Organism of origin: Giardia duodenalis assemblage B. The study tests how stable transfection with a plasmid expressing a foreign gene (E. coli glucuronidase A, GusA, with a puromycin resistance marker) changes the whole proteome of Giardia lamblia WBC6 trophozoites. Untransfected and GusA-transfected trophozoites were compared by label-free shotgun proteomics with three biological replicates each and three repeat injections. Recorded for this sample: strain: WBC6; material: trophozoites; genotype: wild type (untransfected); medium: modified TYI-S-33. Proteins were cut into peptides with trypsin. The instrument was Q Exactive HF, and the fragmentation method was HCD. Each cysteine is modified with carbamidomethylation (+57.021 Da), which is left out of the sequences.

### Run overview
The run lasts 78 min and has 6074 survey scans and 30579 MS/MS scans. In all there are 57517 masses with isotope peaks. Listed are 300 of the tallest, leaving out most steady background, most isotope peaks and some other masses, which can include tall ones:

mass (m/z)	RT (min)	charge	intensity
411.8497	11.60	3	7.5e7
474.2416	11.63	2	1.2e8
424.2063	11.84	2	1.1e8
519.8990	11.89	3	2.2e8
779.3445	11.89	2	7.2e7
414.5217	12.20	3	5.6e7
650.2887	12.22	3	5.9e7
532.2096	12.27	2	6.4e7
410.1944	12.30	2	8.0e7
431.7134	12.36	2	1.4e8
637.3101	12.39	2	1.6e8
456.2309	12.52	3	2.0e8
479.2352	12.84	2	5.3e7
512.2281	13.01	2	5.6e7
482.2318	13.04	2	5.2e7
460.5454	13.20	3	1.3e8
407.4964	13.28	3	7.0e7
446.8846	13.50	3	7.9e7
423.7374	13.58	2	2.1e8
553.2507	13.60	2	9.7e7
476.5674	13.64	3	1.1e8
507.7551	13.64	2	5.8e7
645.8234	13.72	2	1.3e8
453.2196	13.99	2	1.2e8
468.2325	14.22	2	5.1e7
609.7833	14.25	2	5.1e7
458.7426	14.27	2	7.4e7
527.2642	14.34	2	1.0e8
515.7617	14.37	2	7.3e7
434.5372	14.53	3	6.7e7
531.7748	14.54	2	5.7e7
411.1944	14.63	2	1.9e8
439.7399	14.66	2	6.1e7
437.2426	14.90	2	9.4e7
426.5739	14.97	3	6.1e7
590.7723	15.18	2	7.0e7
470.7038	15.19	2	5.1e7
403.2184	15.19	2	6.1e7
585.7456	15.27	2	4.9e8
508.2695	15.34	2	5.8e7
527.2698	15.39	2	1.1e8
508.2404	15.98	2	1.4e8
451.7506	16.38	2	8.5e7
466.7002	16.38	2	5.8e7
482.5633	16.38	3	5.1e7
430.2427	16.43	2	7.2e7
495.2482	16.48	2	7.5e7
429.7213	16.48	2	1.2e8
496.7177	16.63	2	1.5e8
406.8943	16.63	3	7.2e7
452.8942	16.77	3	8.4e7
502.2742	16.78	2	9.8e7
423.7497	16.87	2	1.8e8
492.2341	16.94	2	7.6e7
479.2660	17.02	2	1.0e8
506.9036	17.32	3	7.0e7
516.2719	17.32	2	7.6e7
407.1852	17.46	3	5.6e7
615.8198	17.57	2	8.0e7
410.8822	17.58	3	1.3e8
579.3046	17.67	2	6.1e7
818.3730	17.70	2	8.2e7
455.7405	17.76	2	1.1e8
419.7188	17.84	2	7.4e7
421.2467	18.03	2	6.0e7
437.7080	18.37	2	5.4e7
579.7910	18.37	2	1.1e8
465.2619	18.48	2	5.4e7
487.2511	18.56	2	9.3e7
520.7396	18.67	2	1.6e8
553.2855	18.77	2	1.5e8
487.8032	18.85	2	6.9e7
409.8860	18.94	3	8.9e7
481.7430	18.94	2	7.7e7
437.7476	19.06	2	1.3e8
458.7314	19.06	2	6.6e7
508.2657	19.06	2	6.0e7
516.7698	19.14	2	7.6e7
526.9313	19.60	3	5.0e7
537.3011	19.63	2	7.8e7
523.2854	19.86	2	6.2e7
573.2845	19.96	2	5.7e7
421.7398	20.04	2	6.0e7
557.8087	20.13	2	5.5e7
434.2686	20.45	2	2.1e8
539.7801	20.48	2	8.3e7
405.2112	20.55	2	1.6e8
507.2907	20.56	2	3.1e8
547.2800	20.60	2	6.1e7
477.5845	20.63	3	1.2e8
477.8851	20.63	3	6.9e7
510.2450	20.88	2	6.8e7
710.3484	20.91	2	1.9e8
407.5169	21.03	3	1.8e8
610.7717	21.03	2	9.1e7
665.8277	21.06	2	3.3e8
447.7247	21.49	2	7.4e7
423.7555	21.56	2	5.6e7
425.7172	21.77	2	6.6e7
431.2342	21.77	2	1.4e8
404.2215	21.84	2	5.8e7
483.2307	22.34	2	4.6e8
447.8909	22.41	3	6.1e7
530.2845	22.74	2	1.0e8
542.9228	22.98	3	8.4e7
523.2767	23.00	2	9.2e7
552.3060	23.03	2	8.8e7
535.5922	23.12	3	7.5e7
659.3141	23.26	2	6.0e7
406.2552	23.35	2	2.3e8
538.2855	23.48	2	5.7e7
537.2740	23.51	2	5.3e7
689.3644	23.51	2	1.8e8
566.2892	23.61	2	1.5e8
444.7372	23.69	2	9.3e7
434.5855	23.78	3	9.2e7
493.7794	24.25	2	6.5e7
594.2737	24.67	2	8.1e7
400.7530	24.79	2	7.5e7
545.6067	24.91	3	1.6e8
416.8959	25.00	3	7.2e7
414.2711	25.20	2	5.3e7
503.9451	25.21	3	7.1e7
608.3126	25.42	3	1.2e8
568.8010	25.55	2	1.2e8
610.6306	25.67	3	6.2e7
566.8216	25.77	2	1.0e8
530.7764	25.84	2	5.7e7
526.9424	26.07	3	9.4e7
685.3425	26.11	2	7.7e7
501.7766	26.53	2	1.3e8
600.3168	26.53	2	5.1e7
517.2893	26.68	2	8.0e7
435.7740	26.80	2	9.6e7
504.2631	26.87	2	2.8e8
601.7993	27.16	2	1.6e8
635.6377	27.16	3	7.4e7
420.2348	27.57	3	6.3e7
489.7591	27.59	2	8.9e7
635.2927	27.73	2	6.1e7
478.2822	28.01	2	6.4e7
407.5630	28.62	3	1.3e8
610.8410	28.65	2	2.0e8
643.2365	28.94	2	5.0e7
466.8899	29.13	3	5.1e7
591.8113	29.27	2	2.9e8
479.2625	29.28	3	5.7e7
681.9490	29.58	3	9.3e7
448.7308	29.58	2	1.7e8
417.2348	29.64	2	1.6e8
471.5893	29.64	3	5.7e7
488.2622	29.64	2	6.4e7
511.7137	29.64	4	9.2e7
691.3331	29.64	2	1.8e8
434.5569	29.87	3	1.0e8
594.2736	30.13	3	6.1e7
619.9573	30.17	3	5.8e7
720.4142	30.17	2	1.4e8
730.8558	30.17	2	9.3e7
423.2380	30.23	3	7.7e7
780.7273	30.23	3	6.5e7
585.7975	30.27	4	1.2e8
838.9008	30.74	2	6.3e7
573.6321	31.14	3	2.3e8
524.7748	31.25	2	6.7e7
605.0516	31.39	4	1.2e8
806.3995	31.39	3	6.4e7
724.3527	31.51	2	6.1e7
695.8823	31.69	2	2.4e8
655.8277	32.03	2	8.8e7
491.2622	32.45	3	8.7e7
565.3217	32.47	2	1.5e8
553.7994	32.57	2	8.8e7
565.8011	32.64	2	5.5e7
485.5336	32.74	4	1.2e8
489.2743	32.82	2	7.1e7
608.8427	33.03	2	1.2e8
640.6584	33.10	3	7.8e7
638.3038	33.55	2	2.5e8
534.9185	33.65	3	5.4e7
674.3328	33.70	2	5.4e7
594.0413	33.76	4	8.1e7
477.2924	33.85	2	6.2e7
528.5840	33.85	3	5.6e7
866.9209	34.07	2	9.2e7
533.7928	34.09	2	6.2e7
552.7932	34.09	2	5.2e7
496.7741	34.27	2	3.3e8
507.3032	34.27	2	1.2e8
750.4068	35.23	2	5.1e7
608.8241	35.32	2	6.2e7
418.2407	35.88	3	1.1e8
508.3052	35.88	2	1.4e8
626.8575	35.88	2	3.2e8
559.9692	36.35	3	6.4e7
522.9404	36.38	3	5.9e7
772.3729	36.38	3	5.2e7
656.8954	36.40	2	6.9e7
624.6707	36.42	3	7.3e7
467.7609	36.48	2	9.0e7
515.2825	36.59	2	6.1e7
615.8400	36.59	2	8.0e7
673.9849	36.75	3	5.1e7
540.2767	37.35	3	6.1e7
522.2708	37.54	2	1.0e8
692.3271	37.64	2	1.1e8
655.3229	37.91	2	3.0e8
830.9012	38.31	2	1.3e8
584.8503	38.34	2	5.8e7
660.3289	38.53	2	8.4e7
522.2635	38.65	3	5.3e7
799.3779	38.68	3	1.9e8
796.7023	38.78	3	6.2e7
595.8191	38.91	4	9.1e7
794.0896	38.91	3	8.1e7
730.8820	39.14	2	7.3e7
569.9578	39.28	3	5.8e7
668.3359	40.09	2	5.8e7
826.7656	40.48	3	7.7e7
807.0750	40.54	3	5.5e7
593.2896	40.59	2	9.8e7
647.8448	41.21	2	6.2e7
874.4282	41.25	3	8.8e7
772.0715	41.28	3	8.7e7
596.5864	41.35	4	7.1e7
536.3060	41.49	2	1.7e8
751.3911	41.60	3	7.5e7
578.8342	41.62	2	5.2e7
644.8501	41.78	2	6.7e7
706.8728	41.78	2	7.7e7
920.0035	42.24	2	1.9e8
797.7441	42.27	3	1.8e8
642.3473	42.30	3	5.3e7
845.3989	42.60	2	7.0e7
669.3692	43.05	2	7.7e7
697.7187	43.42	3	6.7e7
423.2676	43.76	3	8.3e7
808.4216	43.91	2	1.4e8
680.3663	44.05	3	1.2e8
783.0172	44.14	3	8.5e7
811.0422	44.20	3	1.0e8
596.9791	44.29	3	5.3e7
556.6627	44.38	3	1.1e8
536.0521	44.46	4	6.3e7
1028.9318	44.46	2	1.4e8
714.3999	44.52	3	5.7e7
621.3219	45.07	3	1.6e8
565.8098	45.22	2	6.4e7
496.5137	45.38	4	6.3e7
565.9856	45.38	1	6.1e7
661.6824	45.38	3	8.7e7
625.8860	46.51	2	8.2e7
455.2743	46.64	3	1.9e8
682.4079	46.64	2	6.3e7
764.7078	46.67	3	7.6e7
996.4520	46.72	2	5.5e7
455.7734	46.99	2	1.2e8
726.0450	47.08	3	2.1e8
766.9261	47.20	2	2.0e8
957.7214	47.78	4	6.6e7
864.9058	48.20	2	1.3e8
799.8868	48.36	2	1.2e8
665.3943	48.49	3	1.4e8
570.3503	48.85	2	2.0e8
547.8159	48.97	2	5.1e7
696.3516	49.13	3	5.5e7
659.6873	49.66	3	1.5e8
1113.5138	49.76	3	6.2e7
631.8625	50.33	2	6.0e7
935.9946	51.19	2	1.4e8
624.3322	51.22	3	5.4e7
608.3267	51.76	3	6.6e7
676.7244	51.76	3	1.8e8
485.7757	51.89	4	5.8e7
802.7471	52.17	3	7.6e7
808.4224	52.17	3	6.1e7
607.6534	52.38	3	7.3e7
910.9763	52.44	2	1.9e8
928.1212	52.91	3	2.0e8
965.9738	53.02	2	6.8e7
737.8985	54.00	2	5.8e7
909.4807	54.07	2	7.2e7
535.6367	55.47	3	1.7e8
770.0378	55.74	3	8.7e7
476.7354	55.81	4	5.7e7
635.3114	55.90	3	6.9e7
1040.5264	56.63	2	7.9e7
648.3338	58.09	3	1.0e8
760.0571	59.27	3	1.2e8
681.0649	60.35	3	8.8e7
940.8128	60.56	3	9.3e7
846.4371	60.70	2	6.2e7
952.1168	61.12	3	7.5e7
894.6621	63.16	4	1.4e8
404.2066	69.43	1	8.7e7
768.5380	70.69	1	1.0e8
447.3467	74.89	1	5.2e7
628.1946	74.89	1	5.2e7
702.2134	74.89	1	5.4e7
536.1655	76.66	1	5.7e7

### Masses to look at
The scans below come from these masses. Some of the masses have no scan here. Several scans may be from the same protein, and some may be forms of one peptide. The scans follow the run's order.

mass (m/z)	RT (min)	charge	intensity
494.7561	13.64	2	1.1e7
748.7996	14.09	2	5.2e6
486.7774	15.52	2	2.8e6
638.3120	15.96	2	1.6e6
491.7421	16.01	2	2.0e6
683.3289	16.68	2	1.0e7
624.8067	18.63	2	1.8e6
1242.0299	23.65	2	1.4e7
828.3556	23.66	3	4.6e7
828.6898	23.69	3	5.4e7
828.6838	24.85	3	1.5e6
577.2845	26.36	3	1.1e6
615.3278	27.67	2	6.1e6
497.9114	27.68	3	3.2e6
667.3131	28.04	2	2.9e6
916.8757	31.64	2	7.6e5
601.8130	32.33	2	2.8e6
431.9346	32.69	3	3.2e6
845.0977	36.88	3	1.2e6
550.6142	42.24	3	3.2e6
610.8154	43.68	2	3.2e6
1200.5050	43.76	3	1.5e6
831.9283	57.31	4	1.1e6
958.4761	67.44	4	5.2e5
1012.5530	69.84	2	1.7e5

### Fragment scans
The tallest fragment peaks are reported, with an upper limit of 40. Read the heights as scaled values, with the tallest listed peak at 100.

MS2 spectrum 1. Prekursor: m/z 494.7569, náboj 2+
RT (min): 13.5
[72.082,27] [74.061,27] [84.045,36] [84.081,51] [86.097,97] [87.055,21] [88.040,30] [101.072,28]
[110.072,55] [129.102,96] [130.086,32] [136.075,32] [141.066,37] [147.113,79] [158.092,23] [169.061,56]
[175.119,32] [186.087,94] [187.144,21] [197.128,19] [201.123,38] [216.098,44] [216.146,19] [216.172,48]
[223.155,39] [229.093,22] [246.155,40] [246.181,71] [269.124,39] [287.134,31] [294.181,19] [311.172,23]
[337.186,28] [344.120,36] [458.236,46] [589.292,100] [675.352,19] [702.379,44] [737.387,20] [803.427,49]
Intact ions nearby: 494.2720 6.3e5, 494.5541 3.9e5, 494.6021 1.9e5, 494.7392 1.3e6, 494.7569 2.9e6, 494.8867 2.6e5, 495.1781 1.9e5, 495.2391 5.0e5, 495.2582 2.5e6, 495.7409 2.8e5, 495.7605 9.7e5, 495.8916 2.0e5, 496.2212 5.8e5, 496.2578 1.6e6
Annotated peaks:
ion	m/z
y1	147.11
y2	246.18
y5	589.29
y6	702.38
y7	803.43
b2	186.09
b3	287.13
y1-H2O	129.10
y1-NH3	130.09
b2-NH3	169.06
b3-H2O	269.12
a2	158.09
internal-NT	216.10
internal-NN	229.09
internal-NND	344.12
imm V	72.08
imm T	74.06
imm K-NH3	84.08
imm L/I	86.10
imm N	87.06
imm D	88.04
Possible sequences:
- ANTINNDVK (99%)

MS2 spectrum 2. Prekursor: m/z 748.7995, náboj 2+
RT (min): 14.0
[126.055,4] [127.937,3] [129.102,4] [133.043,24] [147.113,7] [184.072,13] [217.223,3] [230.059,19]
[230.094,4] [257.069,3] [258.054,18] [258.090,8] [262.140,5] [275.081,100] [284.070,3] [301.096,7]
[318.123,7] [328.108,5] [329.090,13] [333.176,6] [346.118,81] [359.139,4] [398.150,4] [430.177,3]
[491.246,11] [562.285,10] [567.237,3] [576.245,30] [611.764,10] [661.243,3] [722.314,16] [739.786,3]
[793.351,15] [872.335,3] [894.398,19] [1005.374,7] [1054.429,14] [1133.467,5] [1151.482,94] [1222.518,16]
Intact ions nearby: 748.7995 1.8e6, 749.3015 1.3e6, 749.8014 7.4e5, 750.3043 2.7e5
Annotated peaks:
ion	m/z
y1	147.11
y2	262.14
y3	333.18
y5	491.25
y6	562.29
y7	722.31
y8	793.35
y9	894.40
y10	1054.43
y11	1151.48
y11 2+	576.25
y12	1222.52
y12 2+	611.76
b2	275.08
b3	346.12
y1-H2O	129.10
y11-H2O	1133.47
y11-H2O 2+	567.24
b2-H2O	257.07
b2-NH3	258.05
b3-H2O	328.11
b3-NH3	329.09
a1	133.04
a3	318.12
internal-PC-CO	230.09
internal-PC	258.09
internal-PCT	359.14
internal-APCT	430.18
internal-PCTACA	661.24
Possible sequences:
- CNAPCTACAGTADK (99%)

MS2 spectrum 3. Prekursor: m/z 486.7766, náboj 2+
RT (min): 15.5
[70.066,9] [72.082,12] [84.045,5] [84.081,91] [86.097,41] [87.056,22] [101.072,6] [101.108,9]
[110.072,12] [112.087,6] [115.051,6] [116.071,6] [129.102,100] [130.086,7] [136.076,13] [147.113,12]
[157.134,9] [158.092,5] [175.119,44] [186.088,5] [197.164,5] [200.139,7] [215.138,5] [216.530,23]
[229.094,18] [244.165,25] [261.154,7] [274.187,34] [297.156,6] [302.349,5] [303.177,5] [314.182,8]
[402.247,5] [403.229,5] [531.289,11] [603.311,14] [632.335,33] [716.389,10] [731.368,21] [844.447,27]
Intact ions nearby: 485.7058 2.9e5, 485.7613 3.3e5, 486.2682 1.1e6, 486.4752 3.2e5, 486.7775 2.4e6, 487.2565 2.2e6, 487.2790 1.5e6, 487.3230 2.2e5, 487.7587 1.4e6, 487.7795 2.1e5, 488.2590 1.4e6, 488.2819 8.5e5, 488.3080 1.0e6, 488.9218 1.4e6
Annotated peaks:
ion	m/z
y1	175.12
y3	403.23
y5	603.31
y6	731.37
y7	844.45
y1-NH3	158.09
a1	101.11
imm E-H2O	84.05
imm K-NH3	84.08
imm L/I	86.10
imm Q	101.07
imm R-NH3	112.09
Possible sequences:
- KLQAEIDR (99%)
Likely interfering peptide: GGNITEVQR (2+), giving b2 115.05, b3 229.09, y2 303.18, y3 402.25, y4 531.29, y5 632.34

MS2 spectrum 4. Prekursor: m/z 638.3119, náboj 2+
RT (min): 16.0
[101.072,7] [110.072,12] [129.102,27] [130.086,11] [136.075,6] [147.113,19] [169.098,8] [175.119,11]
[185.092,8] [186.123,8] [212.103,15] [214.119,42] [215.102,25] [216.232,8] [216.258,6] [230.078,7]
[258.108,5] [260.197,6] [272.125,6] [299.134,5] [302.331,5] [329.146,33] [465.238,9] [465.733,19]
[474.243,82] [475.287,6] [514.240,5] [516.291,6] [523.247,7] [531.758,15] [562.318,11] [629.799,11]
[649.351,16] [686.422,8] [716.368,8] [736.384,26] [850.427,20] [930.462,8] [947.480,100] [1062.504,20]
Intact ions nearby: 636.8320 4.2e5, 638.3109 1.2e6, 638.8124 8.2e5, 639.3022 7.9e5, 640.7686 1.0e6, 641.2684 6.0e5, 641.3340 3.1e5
Annotated peaks:
ion	m/z
y1	147.11
y2	260.20
y4	475.29
y5	562.32
y6	649.35
y7	736.38
y8	850.43
y9	947.48
y9 2+	474.24
y10	1062.50
y10 2+	531.76
b3	214.12
b4	329.15
y1-H2O	129.10
y1-NH3	130.09
y9-NH3	930.46
y9-H2O 2+	465.24
y9-NH3 2+	465.73
y10-NH3 2+	523.25
a3	186.12
p-NH3 2+	629.80
internal-PN	212.10
internal-VD	215.10
internal-GVD	272.13
internal-PNS	299.13
imm Q	101.07
Possible sequences:
- GGVDPNSSSSQLK (99%)

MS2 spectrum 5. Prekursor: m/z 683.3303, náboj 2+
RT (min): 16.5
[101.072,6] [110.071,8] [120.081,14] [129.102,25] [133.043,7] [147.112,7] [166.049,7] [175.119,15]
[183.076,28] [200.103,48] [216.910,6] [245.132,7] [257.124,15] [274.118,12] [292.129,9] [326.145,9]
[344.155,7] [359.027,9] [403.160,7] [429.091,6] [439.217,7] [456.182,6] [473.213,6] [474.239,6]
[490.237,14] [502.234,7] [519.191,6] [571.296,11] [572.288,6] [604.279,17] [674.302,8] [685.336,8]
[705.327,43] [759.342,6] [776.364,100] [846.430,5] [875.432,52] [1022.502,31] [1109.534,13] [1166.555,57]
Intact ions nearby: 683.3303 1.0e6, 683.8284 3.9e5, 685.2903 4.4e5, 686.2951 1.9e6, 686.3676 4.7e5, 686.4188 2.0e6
Annotated peaks:
ion	m/z
y1	175.12
y5	490.24
y6	604.28
y7	705.33
y8	776.36
y9	875.43
y10	1022.50
y11	1109.53
y12	1166.56
b2	200.10
b3	257.12
b4	344.16
y8-NH3	759.34
b2-NH3	183.08
b4-H2O	326.15
b5-H2O	473.21
b6-H2O	572.29
internal-GSF-H2O	274.12
internal-GSF	292.13
imm Q	101.07
imm F	120.08
Possible sequences:
- AQGSFVATNGSGNR (99%)

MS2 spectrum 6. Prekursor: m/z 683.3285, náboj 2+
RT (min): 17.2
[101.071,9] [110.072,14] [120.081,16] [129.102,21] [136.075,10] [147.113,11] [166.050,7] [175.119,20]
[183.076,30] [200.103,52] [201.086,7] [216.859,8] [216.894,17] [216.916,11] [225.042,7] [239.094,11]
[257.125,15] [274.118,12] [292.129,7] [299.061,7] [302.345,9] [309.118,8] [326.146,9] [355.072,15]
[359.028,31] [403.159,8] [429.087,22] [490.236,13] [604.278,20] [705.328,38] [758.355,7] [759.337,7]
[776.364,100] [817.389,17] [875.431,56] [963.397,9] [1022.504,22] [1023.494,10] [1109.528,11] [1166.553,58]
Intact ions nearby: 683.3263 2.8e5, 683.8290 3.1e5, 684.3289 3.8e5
The same precursor as scan 5. Recurring here: scan 5's y5, y6, y7, y8, y9, y10, y11 and y12.
Annotated peaks:
ion	m/z
y1	175.12
y5	490.24
y6	604.28
y7	705.33
y8	776.36
y9	875.43
y10	1022.50
y11	1109.53
y12	1166.55
b2	200.10
b3	257.13
y8-H2O	758.36
y8-NH3	759.34
b2-NH3	183.08
b4-H2O	326.15
internal-GSF-H2O	274.12
internal-GSF	292.13
imm Q	101.07
imm F	120.08
Possible sequences:
- AQGSFVATNGSGNR (99%)

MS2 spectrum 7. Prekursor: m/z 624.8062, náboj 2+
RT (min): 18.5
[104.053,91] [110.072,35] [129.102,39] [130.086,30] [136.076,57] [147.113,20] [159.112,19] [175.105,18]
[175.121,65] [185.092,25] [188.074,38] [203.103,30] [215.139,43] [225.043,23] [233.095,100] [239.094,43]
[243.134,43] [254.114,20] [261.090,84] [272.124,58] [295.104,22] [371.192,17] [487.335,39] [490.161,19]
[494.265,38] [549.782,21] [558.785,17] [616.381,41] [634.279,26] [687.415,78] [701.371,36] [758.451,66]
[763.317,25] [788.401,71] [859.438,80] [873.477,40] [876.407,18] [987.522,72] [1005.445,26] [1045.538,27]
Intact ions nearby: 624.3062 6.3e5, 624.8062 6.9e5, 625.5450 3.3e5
Annotated peaks:
ion	m/z
y1	175.12
y4	487.34
y5	616.38
y6	687.42
y7	758.45
y8	873.48
y9	987.52
y9 2+	494.27
y10 2+	558.79
b2	261.09
b4	490.16
y10-H2O 2+	549.78
a2	233.10
internal-AAE-H2O	254.11
internal-AAE	272.12
imm M	104.05
Possible sequences:
- MENDAAEALKR via the M+1 peak (99%)

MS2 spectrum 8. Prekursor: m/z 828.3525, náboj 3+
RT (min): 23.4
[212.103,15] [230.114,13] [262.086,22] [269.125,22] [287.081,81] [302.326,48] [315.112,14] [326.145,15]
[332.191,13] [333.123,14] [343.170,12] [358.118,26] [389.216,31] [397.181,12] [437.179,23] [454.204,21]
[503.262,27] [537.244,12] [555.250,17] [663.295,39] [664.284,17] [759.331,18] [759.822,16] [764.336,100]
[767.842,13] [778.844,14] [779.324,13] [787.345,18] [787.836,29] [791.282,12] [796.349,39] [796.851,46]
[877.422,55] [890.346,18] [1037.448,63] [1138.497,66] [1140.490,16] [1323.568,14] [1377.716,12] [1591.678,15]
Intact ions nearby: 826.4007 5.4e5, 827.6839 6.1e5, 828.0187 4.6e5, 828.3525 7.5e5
Annotated peaks:
ion	m/z
y3	332.19
y4	389.22
y5	503.26
y6	663.30
y7	764.34
y8	877.42
y9	1037.45
y10	1138.50
y12	1323.57
y14 2+	767.84
y15	1591.68
y15 2+	796.35
y14-NH3 2+	759.33
y15-H2O 2+	787.35
y15-NH3 2+	787.84
internal-PN	212.10
internal-QT	230.11
internal-TC	262.09
internal-GPN	269.13
internal-CAT-H2O	315.11
internal-GPNG	326.15
internal-CAT	333.12
internal-PNGQ	397.18
y15 2+ isotope	796.85
Possible sequences:
- AGCATCTAVGPNGQTCLTCNGGQK (90%)

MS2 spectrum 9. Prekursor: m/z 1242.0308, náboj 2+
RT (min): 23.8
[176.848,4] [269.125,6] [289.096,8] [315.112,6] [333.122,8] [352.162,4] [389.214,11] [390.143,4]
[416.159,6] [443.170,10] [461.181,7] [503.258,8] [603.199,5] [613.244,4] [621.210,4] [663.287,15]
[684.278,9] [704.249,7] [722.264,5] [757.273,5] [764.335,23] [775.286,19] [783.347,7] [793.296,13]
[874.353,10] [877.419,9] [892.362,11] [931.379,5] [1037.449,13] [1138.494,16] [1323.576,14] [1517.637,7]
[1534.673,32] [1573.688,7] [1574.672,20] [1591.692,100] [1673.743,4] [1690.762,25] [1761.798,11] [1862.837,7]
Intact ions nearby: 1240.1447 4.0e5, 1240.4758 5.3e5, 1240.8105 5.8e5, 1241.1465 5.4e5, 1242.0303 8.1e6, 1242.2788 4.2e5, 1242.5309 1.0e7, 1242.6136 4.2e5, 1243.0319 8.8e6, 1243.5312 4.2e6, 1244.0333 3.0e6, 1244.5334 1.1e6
Same neutral mass as scan 8, in a different charge state and at about the same time. Recurring here: that scan's y5, y6, y7, y8, y9, y10, y12 and y15.
Annotated peaks:
ion	m/z
y4	389.21
y5	503.26
y6	663.29
y7	764.34
y8	877.42
y9	1037.45
y10	1138.49
y12	1323.58
y14	1534.67
y15	1591.69
y16	1690.76
y17	1761.80
y18	1862.84
b3	289.10
b5	461.18
b6	621.21
b7	722.26
b8	793.30
b9	892.36
y14-NH3	1517.64
y15-H2O	1573.69
y15-NH3	1574.67
y16-NH3	1673.74
b5-H2O	443.17
b6-H2O	603.20
b7-H2O	704.25
b8-H2O	775.29
b9-H2O	874.35
b10-H2O	931.38
internal-GPN	269.13
internal-CAT-H2O	315.11
internal-CAT	333.12
internal-QTC	390.14
Possible sequences:
- AGCATCTAVGPNGQTCLTCNGGQK (99%)

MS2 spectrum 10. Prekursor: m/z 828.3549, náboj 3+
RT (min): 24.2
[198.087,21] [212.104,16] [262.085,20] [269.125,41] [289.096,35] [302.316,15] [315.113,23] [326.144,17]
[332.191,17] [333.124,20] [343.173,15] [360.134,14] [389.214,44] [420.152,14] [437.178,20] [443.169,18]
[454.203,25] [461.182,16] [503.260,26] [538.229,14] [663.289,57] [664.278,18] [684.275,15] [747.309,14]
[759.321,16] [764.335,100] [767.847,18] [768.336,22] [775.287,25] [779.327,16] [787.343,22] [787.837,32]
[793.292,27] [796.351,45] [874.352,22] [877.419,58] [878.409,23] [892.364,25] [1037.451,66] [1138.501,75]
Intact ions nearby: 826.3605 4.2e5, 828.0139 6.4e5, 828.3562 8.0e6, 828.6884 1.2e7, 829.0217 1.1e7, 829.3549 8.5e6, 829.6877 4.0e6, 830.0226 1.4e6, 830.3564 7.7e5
The same neutral mass as scan 9, at another charge and at about the same time. Shared peaks include scan 9's b9, y4, y5, y6, y7, y8, y9 and y10.
Annotated peaks:
ion	m/z
y3	332.19
y4	389.21
y5	503.26
y6	663.29
y7	764.34
y8	877.42
y9	1037.45
y10	1138.50
y14 2+	767.85
y15 2+	796.35
b3	289.10
b4	360.13
b5	461.18
b8	793.29
b9	892.36
y7-NH3	747.31
y14-NH3 2+	759.32
y15-H2O 2+	787.34
y15-NH3 2+	787.84
b5-H2O	443.17
b8-H2O	775.29
b9-H2O	874.35
internal-PN	212.10
internal-TC	262.09
internal-GPN	269.13
internal-CAT-H2O	315.11
internal-GPNG	326.14
internal-CAT	333.12
Possible sequences:
- AGCATCTAVGPNGQTCLTCNGGQK (99%)

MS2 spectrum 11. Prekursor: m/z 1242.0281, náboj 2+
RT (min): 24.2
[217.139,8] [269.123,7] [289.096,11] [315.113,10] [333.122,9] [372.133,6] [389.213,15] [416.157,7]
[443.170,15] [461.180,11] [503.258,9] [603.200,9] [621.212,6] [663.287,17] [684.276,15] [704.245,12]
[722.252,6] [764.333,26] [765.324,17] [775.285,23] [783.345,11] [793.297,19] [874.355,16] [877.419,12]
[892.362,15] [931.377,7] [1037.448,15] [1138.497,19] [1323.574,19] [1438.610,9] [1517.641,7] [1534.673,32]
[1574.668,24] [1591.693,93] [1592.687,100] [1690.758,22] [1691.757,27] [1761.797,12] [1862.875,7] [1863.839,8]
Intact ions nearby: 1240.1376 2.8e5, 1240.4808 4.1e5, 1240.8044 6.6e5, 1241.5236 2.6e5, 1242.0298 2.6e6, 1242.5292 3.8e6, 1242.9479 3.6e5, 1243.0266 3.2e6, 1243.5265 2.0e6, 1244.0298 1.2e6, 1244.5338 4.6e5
The same neutral mass as scan 10, at another charge and at about the same time. The peaks in common include scan 10's b9, y4, y5, y6, y7, y8, y9 and y10.
Annotated peaks:
ion	m/z
y4	389.21
y5	503.26
y6	663.29
y7	764.33
y8	877.42
y9	1037.45
y10	1138.50
y12	1323.57
y14	1534.67
y15	1591.69
y16	1690.76
y17	1761.80
b3	289.10
b5	461.18
b6	621.21
b7	722.25
b8	793.30
b9	892.36
y14-NH3	1517.64
y15-NH3	1574.67
b5-H2O	443.17
b6-H2O	603.20
b7-H2O	704.25
b8-H2O	775.29
b9-H2O	874.36
b10-H2O	931.38
internal-GPN	269.12
internal-CAT-H2O	315.11
internal-CAT	333.12
y15 isotope	1592.69
y16 isotope	1691.76
Possible sequences:
- AGCATCTAVGPNGQTCLTCNGGQK (99%)

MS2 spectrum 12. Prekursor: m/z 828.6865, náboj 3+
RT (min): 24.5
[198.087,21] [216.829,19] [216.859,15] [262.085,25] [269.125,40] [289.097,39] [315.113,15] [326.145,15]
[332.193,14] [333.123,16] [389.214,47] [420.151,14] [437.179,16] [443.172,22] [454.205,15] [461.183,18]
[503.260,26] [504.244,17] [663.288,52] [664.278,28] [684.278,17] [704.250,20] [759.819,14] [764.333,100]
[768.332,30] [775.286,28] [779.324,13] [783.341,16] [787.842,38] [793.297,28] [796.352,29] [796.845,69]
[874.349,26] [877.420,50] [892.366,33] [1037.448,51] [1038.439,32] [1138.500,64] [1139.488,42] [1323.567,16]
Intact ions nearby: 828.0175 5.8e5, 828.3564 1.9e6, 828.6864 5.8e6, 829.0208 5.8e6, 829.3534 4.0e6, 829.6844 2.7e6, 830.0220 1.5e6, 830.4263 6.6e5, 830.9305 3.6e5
Against scan 9, the neutral mass is about 0.99 Da heavier. Shared peaks include scan 9's y4, y5, y6, y7, y8, y9, y10 and y12.
Annotated peaks:
ion	m/z
y3	332.19
y4	389.21
y5	503.26
y6	663.29
y7	764.33
y8	877.42
y9	1037.45
y10	1138.50
y12	1323.57
y14 2+	768.33
y15 2+	796.85
b3	289.10
b5	461.18
b8	793.30
b9	892.37
y14-NH3 2+	759.82
y15-H2O 2+	787.84
b5-H2O	443.17
b7-H2O	704.25
b8-H2O	775.29
b9-H2O	874.35
internal-TC	262.09
internal-CAT-H2O	315.11
internal-CAT	333.12
Possible sequences:
- AGCATCTAVGPN(deam)GQTCLTCNGGQK (90%)

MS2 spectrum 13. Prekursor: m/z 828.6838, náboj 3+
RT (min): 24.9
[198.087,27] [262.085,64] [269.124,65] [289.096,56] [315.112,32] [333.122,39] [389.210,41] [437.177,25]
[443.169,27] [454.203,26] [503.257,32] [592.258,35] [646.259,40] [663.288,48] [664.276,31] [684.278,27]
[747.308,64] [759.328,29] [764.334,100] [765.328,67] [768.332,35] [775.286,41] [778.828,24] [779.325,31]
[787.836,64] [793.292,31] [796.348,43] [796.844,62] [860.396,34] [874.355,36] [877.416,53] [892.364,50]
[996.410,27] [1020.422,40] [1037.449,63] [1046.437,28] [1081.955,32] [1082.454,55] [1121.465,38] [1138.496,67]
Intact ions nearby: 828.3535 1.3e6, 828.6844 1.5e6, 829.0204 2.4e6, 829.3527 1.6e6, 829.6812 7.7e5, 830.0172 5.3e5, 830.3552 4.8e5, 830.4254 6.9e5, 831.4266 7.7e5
Same precursor as scan 12 and at about the same time. The peaks in common include that scan's y5, y6, y7, y8, y9, y10, y14 2+ and y15 2+.
Annotated peaks:
ion	m/z
y4	389.21
y5	503.26
y6	663.29
y7	764.33
y8	877.42
y9	1037.45
y10	1138.50
y14 2+	768.33
y15 2+	796.84
b3	289.10
b8	793.29
b9	892.36
b11	1046.44
y6-NH3	646.26
y7-NH3	747.31
y8-NH3	860.40
y9-NH3	1020.42
y10-NH3	1121.47
y14-H2O 2+	759.33
y15-H2O 2+	787.84
b5-H2O	443.17
b8-H2O	775.29
b9-H2O	874.36
internal-TC	262.09
internal-CAT-H2O	315.11
internal-CAT	333.12
Possible sequences:
- AGCATCTAVGPN(deam)GQTCLTCNGGQK (90%)
- AGCATCTAVGPNGQ(deam)TCLTCNGGQK (5%)

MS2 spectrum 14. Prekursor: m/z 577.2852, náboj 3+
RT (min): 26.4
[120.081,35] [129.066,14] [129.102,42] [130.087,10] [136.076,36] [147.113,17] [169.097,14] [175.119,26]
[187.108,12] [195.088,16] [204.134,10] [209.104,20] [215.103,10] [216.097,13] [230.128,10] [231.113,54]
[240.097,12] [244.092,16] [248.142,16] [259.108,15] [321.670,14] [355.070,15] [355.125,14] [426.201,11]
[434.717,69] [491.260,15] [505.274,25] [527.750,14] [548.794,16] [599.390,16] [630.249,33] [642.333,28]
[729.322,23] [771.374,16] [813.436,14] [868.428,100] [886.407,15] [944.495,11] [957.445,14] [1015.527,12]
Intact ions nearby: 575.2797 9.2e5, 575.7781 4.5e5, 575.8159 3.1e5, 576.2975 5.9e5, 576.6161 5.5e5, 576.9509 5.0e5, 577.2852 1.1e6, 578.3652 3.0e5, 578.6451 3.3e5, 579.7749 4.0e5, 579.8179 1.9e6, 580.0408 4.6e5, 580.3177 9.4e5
Annotated peaks:
ion	m/z
y1	175.12
y4	505.27
y5	642.33
y5 2+	321.67
y6	771.37
y7	868.43
y7 2+	434.72
y8 2+	491.26
y7-NH3 2+	426.20
b2-NH3	259.11
b5-H2O	630.25
b6-H2O	729.32
a2	248.14
internal-DV-CO	187.11
internal-DV	215.10
internal-QD-CO	216.10
internal-QD	244.09
imm F	120.08
Possible sequences:
- QFEQDVLPEHTQTR via the M+2 peak (90%)

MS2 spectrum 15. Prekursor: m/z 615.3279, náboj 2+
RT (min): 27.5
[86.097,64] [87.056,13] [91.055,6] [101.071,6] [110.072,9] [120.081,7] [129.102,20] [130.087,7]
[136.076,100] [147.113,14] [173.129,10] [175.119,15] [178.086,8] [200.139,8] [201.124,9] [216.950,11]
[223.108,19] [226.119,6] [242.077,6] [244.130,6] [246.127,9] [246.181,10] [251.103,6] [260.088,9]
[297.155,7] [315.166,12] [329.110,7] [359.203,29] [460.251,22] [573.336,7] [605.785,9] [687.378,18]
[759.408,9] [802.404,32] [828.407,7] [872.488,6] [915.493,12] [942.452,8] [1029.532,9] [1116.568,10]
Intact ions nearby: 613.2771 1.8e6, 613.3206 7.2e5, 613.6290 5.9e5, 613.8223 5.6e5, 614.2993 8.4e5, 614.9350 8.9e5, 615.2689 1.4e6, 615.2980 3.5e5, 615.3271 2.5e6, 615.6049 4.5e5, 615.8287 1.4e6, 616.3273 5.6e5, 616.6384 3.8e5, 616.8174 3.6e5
Annotated peaks:
ion	m/z
y1	175.12
y3	359.20
y4	460.25
y5	573.34
y6	687.38
y7	802.40
y8	915.49
y9	1029.53
y10	1116.57
b2	201.12
b3	315.17
b3-H2O	297.16
a2	173.13
imm L/I	86.10
imm N	87.06
Possible sequences:
- ISNLDNLTPSR (99%)

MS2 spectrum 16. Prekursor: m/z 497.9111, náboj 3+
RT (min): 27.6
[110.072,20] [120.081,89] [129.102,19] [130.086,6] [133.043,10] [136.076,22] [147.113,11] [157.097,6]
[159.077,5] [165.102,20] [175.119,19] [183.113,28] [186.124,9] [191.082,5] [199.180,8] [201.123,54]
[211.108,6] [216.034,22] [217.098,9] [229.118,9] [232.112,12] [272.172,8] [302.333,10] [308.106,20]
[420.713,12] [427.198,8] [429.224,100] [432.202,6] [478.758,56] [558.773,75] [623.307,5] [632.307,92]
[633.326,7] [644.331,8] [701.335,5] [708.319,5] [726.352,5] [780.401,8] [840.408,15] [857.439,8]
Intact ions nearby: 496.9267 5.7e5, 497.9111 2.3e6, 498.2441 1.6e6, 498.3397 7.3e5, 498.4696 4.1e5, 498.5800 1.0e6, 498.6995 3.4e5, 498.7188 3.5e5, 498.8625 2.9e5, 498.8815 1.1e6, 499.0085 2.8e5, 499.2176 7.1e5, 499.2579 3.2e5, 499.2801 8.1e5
Annotated peaks:
ion	m/z
y1	175.12
y3	432.20
y7	857.44
y7 2+	429.22
y8 2+	478.76
y9 2+	558.77
y10 2+	632.31
b2	229.12
y7-NH3	840.41
y7-NH3 2+	420.71
y10-H2O 2+	623.31
b2-H2O	211.11
a2	201.12
internal-FC	308.11
imm F	120.08
imm C(cam)	133.04
Possible sequences:
- EVFCVPATRPCR (99%)

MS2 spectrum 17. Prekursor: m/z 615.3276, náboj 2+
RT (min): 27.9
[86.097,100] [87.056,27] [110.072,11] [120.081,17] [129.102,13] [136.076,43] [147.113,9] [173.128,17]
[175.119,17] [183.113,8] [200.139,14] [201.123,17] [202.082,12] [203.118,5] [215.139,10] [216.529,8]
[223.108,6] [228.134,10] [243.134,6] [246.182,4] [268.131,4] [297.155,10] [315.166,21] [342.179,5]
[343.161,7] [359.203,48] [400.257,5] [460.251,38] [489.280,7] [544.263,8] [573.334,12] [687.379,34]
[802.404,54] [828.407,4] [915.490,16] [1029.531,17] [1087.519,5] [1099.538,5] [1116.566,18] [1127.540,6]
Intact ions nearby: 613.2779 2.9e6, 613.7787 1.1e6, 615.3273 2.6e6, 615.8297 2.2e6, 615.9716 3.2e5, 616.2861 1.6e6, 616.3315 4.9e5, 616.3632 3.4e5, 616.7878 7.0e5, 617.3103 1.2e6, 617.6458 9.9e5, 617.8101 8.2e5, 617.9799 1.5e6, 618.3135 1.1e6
The same precursor as scan 15 and at about the same time. Shared peaks include that scan's y3, y4, y5, y6, y7, y8, y9 and y10.
Annotated peaks:
ion	m/z
y1	175.12
y3	359.20
y4	460.25
y5	573.33
y6	687.38
y7	802.40
y8	915.49
y9	1029.53
y10	1116.57
b2	201.12
b3	315.17
y3-NH3	342.18
y10-NH3	1099.54
b2-H2O	183.11
b3-H2O	297.16
a2	173.13
internal-NL-CO	200.14
internal-SN	202.08
internal-LT	215.14
internal-NL	228.13
internal-NLD	343.16
imm L/I	86.10
imm N	87.06
Possible sequences:
- ISNLDNLTPSR (99%)

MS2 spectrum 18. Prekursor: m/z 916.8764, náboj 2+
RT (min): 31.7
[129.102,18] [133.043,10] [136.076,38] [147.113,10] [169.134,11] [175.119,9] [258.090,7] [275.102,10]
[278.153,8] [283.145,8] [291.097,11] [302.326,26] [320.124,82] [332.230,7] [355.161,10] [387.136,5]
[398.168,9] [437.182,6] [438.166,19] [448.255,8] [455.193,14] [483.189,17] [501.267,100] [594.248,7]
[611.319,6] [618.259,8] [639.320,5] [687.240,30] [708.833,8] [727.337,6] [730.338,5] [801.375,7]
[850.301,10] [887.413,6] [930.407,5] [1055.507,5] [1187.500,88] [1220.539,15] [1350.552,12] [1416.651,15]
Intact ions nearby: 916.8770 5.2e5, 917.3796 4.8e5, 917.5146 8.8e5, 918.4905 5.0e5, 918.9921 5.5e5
Annotated peaks:
ion	m/z
y1	147.11
y5	501.27
y7	730.34
y8	801.38
y9	930.41
y11	1187.50
y11 2+	594.25
y12	1350.55
b3	320.12
b4	483.19
y1-H2O	129.10
a4	455.19
internal-PC	258.09
internal-PGAE	355.16
internal-PCE	387.14
internal-ANDP	398.17
internal-PCEAND	687.24
imm C(cam)	133.04
imm Y	136.08
Possible sequences:
- DGFYYPCEANDPGAEK (99%)

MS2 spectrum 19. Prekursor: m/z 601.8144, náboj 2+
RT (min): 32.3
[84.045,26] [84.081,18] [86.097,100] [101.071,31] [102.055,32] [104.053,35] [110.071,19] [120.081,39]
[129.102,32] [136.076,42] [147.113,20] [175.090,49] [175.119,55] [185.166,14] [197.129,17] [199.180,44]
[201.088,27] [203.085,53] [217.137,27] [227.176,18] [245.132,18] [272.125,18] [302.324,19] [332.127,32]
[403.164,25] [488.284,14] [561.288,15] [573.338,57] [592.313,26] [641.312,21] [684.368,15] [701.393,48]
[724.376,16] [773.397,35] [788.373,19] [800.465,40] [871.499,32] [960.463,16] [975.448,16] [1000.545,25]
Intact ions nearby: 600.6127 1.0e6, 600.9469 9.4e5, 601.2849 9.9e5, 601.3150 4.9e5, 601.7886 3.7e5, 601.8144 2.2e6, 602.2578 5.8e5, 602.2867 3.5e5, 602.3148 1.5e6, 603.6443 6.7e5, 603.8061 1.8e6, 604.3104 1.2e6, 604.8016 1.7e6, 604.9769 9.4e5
Annotated peaks:
ion	m/z
y1	175.12
y5	573.34
y6	701.39
y7	800.47
y8	871.50
y9	1000.55
b2	203.09
b3	332.13
b4	403.16
y6-NH3	684.37
a2	175.09
internal-II-CO	199.18
internal-AE	201.09
internal-II	227.18
internal-AEA	272.13
imm E-H2O	84.05
imm L/I	86.10
imm Q	101.07
imm E	102.06
imm M	104.05
Possible sequences:
- MAEAVQGIIDR (99%)

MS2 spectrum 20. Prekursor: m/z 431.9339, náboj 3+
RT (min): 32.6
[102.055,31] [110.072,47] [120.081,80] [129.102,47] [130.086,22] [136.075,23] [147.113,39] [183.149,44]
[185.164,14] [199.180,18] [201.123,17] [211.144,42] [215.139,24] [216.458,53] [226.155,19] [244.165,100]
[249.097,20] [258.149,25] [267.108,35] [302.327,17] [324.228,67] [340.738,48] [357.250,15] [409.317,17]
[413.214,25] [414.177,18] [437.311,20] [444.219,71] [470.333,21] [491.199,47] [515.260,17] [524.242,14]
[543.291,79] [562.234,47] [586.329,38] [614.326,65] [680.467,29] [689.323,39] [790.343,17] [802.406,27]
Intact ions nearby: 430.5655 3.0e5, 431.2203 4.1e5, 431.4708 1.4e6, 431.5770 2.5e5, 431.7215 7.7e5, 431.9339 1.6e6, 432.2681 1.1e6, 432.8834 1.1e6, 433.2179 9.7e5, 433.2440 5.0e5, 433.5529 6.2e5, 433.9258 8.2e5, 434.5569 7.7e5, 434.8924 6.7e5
Annotated peaks:
ion	m/z
y1	147.11
y2	244.17
y3	357.25
y4	470.33
y6	680.47
y6 2+	340.74
b4	444.22
b5	543.29
b6	614.33
y1-H2O	129.10
y1-NH3	130.09
y2-H2O	226.16
a6	586.33
internal-PIL	324.23
internal-PILI	437.31
imm E	102.06
Possible sequences:
- GRTEVAPILIPK (99%)

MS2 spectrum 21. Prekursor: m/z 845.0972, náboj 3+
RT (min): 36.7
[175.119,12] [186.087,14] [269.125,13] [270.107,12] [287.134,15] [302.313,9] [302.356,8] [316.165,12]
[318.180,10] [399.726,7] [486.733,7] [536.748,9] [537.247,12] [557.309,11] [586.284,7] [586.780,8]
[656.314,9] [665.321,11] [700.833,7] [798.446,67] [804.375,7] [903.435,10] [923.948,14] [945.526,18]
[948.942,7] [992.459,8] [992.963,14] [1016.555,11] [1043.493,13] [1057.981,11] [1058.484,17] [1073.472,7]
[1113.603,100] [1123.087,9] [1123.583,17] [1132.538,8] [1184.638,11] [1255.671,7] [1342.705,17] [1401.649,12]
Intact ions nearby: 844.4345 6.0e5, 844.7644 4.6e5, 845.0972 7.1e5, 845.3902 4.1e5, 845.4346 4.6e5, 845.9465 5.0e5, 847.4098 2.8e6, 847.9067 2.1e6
Annotated peaks:
ion	m/z
y1	175.12
y7	798.45
y7 2+	399.73
y8	945.53
y9	1016.56
y10	1113.60
y10 2+	557.31
y11	1184.64
y12	1255.67
y13	1342.71
y21 2+	1123.09
b2	186.09
b3	287.13
b3-H2O	269.13
b3-NH3	270.11
b10-NH3	1073.47
b10-H2O 2+	536.75
b10-NH3 2+	537.25
b11-H2O 2+	586.28
b11-NH3 2+	586.78
b13-H2O 2+	665.32
b14-NH3	1401.65
b14-H2O 2+	700.83
internal-PAF	316.17
y21 2+ isotope	1123.58
Possible sequences:
- QGTPGQQHQQVSAAPAFPLNVAER via the M+2 peak (85%)

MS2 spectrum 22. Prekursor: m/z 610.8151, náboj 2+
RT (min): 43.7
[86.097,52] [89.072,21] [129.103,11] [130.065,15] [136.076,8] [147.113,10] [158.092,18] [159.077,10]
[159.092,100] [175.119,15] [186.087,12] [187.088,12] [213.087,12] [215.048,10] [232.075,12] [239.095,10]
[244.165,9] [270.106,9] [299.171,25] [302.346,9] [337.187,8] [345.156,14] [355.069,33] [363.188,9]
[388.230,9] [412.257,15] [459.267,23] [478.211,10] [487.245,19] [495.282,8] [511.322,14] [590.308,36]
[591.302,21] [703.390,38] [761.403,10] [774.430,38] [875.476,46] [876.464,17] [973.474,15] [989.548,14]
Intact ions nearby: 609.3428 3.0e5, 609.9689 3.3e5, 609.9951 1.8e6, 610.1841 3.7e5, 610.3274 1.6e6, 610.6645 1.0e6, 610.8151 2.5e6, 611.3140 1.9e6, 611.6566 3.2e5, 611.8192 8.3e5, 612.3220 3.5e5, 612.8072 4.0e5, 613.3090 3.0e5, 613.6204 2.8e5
Annotated peaks:
ion	m/z
y1	175.12
y4	388.23
y5	459.27
y6	590.31
y7	703.39
y8	774.43
y9	875.48
b2	159.08
b3	345.16
y1-NH3	158.09
imm L/I	86.10
imm W	159.09
Possible sequences:
- TGWTALMAAAAR via the M+1 peak (99%)

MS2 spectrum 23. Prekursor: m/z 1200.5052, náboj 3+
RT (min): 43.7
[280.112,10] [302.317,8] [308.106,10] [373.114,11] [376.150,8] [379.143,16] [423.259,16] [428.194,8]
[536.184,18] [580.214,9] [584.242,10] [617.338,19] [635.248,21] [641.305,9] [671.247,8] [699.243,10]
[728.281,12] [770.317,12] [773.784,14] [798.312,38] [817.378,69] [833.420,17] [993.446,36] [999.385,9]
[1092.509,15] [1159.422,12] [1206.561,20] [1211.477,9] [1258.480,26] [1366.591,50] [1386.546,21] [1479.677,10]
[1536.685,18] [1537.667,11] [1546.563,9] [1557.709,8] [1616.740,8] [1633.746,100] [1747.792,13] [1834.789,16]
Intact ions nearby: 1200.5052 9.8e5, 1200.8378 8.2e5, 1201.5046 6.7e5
Annotated peaks:
ion	m/z
y3	423.26
y5	617.34
y7	833.42
y8	993.45
y9	1092.51
y10	1206.56
y11	1366.59
y12	1479.68
y13	1536.69
y14	1633.75
y14 2+	817.38
y15	1747.79
y16	1834.79
b3	376.15
b4	536.18
b5	699.24
b6	798.31
b8	999.39
b9	1159.42
b10	1258.48
b11	1386.55
b12	1546.56
y14-NH3	1616.74
a5	671.25
a6	770.32
internal-CF-CO	280.11
internal-CF	308.11
internal-CFA	379.14
internal-PGIC	428.19
internal-PDCYV	635.25
internal-PGICNV	641.31
Possible sequences:
- YPDCYVSNCVQCFASNPGICNVCSEGHYLK via the M+1 peak (90%)
- PYDCYVSNCVQCFASNPGICNVCSEGHYLK via the M+1 peak (10%)

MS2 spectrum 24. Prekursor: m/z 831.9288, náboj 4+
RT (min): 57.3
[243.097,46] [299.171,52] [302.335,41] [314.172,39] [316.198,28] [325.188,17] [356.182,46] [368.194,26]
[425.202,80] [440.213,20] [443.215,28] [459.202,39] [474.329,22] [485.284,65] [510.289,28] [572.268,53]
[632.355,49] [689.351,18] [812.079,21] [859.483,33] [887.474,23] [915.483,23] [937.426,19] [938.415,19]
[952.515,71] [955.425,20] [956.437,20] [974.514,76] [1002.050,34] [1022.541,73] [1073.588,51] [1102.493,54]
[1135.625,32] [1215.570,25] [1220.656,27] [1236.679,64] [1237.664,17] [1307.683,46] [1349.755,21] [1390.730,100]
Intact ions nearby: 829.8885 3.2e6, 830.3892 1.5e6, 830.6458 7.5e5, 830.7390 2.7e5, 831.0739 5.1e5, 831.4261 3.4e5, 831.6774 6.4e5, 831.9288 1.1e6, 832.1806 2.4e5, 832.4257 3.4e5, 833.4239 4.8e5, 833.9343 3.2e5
Annotated peaks: no assignments
Possible sequences: unassigned

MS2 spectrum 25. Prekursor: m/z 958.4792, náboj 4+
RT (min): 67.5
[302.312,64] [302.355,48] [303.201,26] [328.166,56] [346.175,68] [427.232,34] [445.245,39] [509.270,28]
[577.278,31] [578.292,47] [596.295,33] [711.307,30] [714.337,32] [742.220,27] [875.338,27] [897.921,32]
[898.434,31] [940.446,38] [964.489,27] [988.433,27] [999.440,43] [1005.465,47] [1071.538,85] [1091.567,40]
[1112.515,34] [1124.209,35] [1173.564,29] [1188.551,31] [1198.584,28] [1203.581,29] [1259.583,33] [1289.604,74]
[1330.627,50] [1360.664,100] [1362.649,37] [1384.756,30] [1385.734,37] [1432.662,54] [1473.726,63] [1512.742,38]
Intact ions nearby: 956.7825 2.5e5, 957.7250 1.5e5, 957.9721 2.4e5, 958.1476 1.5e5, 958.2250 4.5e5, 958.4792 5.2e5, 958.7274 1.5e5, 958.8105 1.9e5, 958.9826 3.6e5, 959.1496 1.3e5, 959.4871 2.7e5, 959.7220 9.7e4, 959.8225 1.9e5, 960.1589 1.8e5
Annotated peaks:
ion	m/z
y5	577.28
y6	714.34
y9	1071.54
y11	1289.60
y13	1473.73
y20 2+	1091.57
y8-H2O	940.45
b19-NH3 2+	1005.47
b21-H2O 2+	1112.52
internal-PFT-H2O	328.17
internal-PFT	346.18
internal-PPSVQ	509.27
internal-PPSVQS	596.30
internal-PFHDVD	711.31
Possible sequences:
- DVPFTVLSAQFSHGCPPSVQSIIASMIPFHDVDTK via the M+3 peak (60%)

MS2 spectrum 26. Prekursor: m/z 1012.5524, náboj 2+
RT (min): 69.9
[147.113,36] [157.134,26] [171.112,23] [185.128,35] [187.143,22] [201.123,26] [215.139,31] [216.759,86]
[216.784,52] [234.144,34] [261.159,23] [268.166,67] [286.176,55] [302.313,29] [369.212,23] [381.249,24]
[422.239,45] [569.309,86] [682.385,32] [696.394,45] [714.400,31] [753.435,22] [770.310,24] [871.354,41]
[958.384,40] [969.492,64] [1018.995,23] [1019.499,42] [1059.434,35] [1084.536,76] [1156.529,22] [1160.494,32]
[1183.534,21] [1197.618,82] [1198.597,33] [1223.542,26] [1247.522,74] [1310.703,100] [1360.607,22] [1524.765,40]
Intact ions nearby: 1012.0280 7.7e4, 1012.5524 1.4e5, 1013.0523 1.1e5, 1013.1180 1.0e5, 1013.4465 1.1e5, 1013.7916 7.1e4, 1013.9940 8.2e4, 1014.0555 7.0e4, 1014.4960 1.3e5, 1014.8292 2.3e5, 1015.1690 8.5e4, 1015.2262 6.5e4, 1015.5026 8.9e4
Annotated peaks:
ion	m/z
y1	147.11
y4	422.24
y5	569.31
y6	682.39
y7	753.44
y9	969.49
y10	1084.54
y11	1197.62
y12	1310.70
y14	1524.77
b2	185.13
b3	286.18
b7	714.40
y2-NH3	201.12
b3-H2O	268.17
b4-H2O	381.25
b7-H2O	696.39
a2	157.13
internal-LT-CO	187.14
internal-LT	215.14
internal-IF	261.16
Possible sequences:
- ALTLTDVLLDSEAIFGFAK (99%)

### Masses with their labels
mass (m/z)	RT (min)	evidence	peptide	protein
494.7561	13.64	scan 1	ANTINNDVK	-
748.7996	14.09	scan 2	CNAPCTACAGTADK	-
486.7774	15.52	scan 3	KLQAEIDR	-
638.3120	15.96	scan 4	GGVDPNSSSSQLK	-
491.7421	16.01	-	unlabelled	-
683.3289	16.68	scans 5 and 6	AQGSFVATNGSGNR	-
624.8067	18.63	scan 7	MENDAAEALKR via the M+1 peak	-
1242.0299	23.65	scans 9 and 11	AGCATCTAVGPNGQTCLTCNGGQK	-
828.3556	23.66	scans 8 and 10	AGCATCTAVGPNGQTCLTCNGGQK	-
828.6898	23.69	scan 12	AGCATCTAVGPN(deam)GQTCLTCNGGQK	-
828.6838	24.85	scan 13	AGCATCTAVGPN(deam)GQTCLTCNGGQK (site uncertain)	-
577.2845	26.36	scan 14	QFEQDVLPEHTQTR via the M+2 peak	-
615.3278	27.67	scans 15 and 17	ISNLDNLTPSR	-
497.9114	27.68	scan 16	EVFCVPATRPCR	-
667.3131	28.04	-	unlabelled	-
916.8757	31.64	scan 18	DGFYYPCEANDPGAEK	-
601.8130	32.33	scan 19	MAEAVQGIIDR	-
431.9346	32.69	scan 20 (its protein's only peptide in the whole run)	GRTEVAPILIPK	Protein 21.1 (A0A132NR12) (rests on one peptide)
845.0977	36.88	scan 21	QGTPGQQHQQVSAAPAFPLNVAER via the M+2 peak	-
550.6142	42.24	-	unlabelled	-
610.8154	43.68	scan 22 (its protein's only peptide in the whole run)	TGWTALMAAAAR via the M+1 peak	Protein 21.1 (A0A132NR12) (rests on one peptide)
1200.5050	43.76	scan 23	YPDCYVSNCVQCFASNPGICNVCSEGHYLK via the M+1 peak	-
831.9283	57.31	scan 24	unlabelled	-
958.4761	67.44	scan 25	DVPFTVLSAQFSHGCPPSVQSIIASMIPFHDVDTK via the M+3 peak (uncertain)	-
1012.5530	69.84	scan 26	ALTLTDVLLDSEAIFGFAK	-

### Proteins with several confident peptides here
- Scans 20 and 22: 2 peptides of Protein 21.1 (QR46_3519, A0A132NR12). These scans cover residues 187-198 and 261-272 of its 452 residues.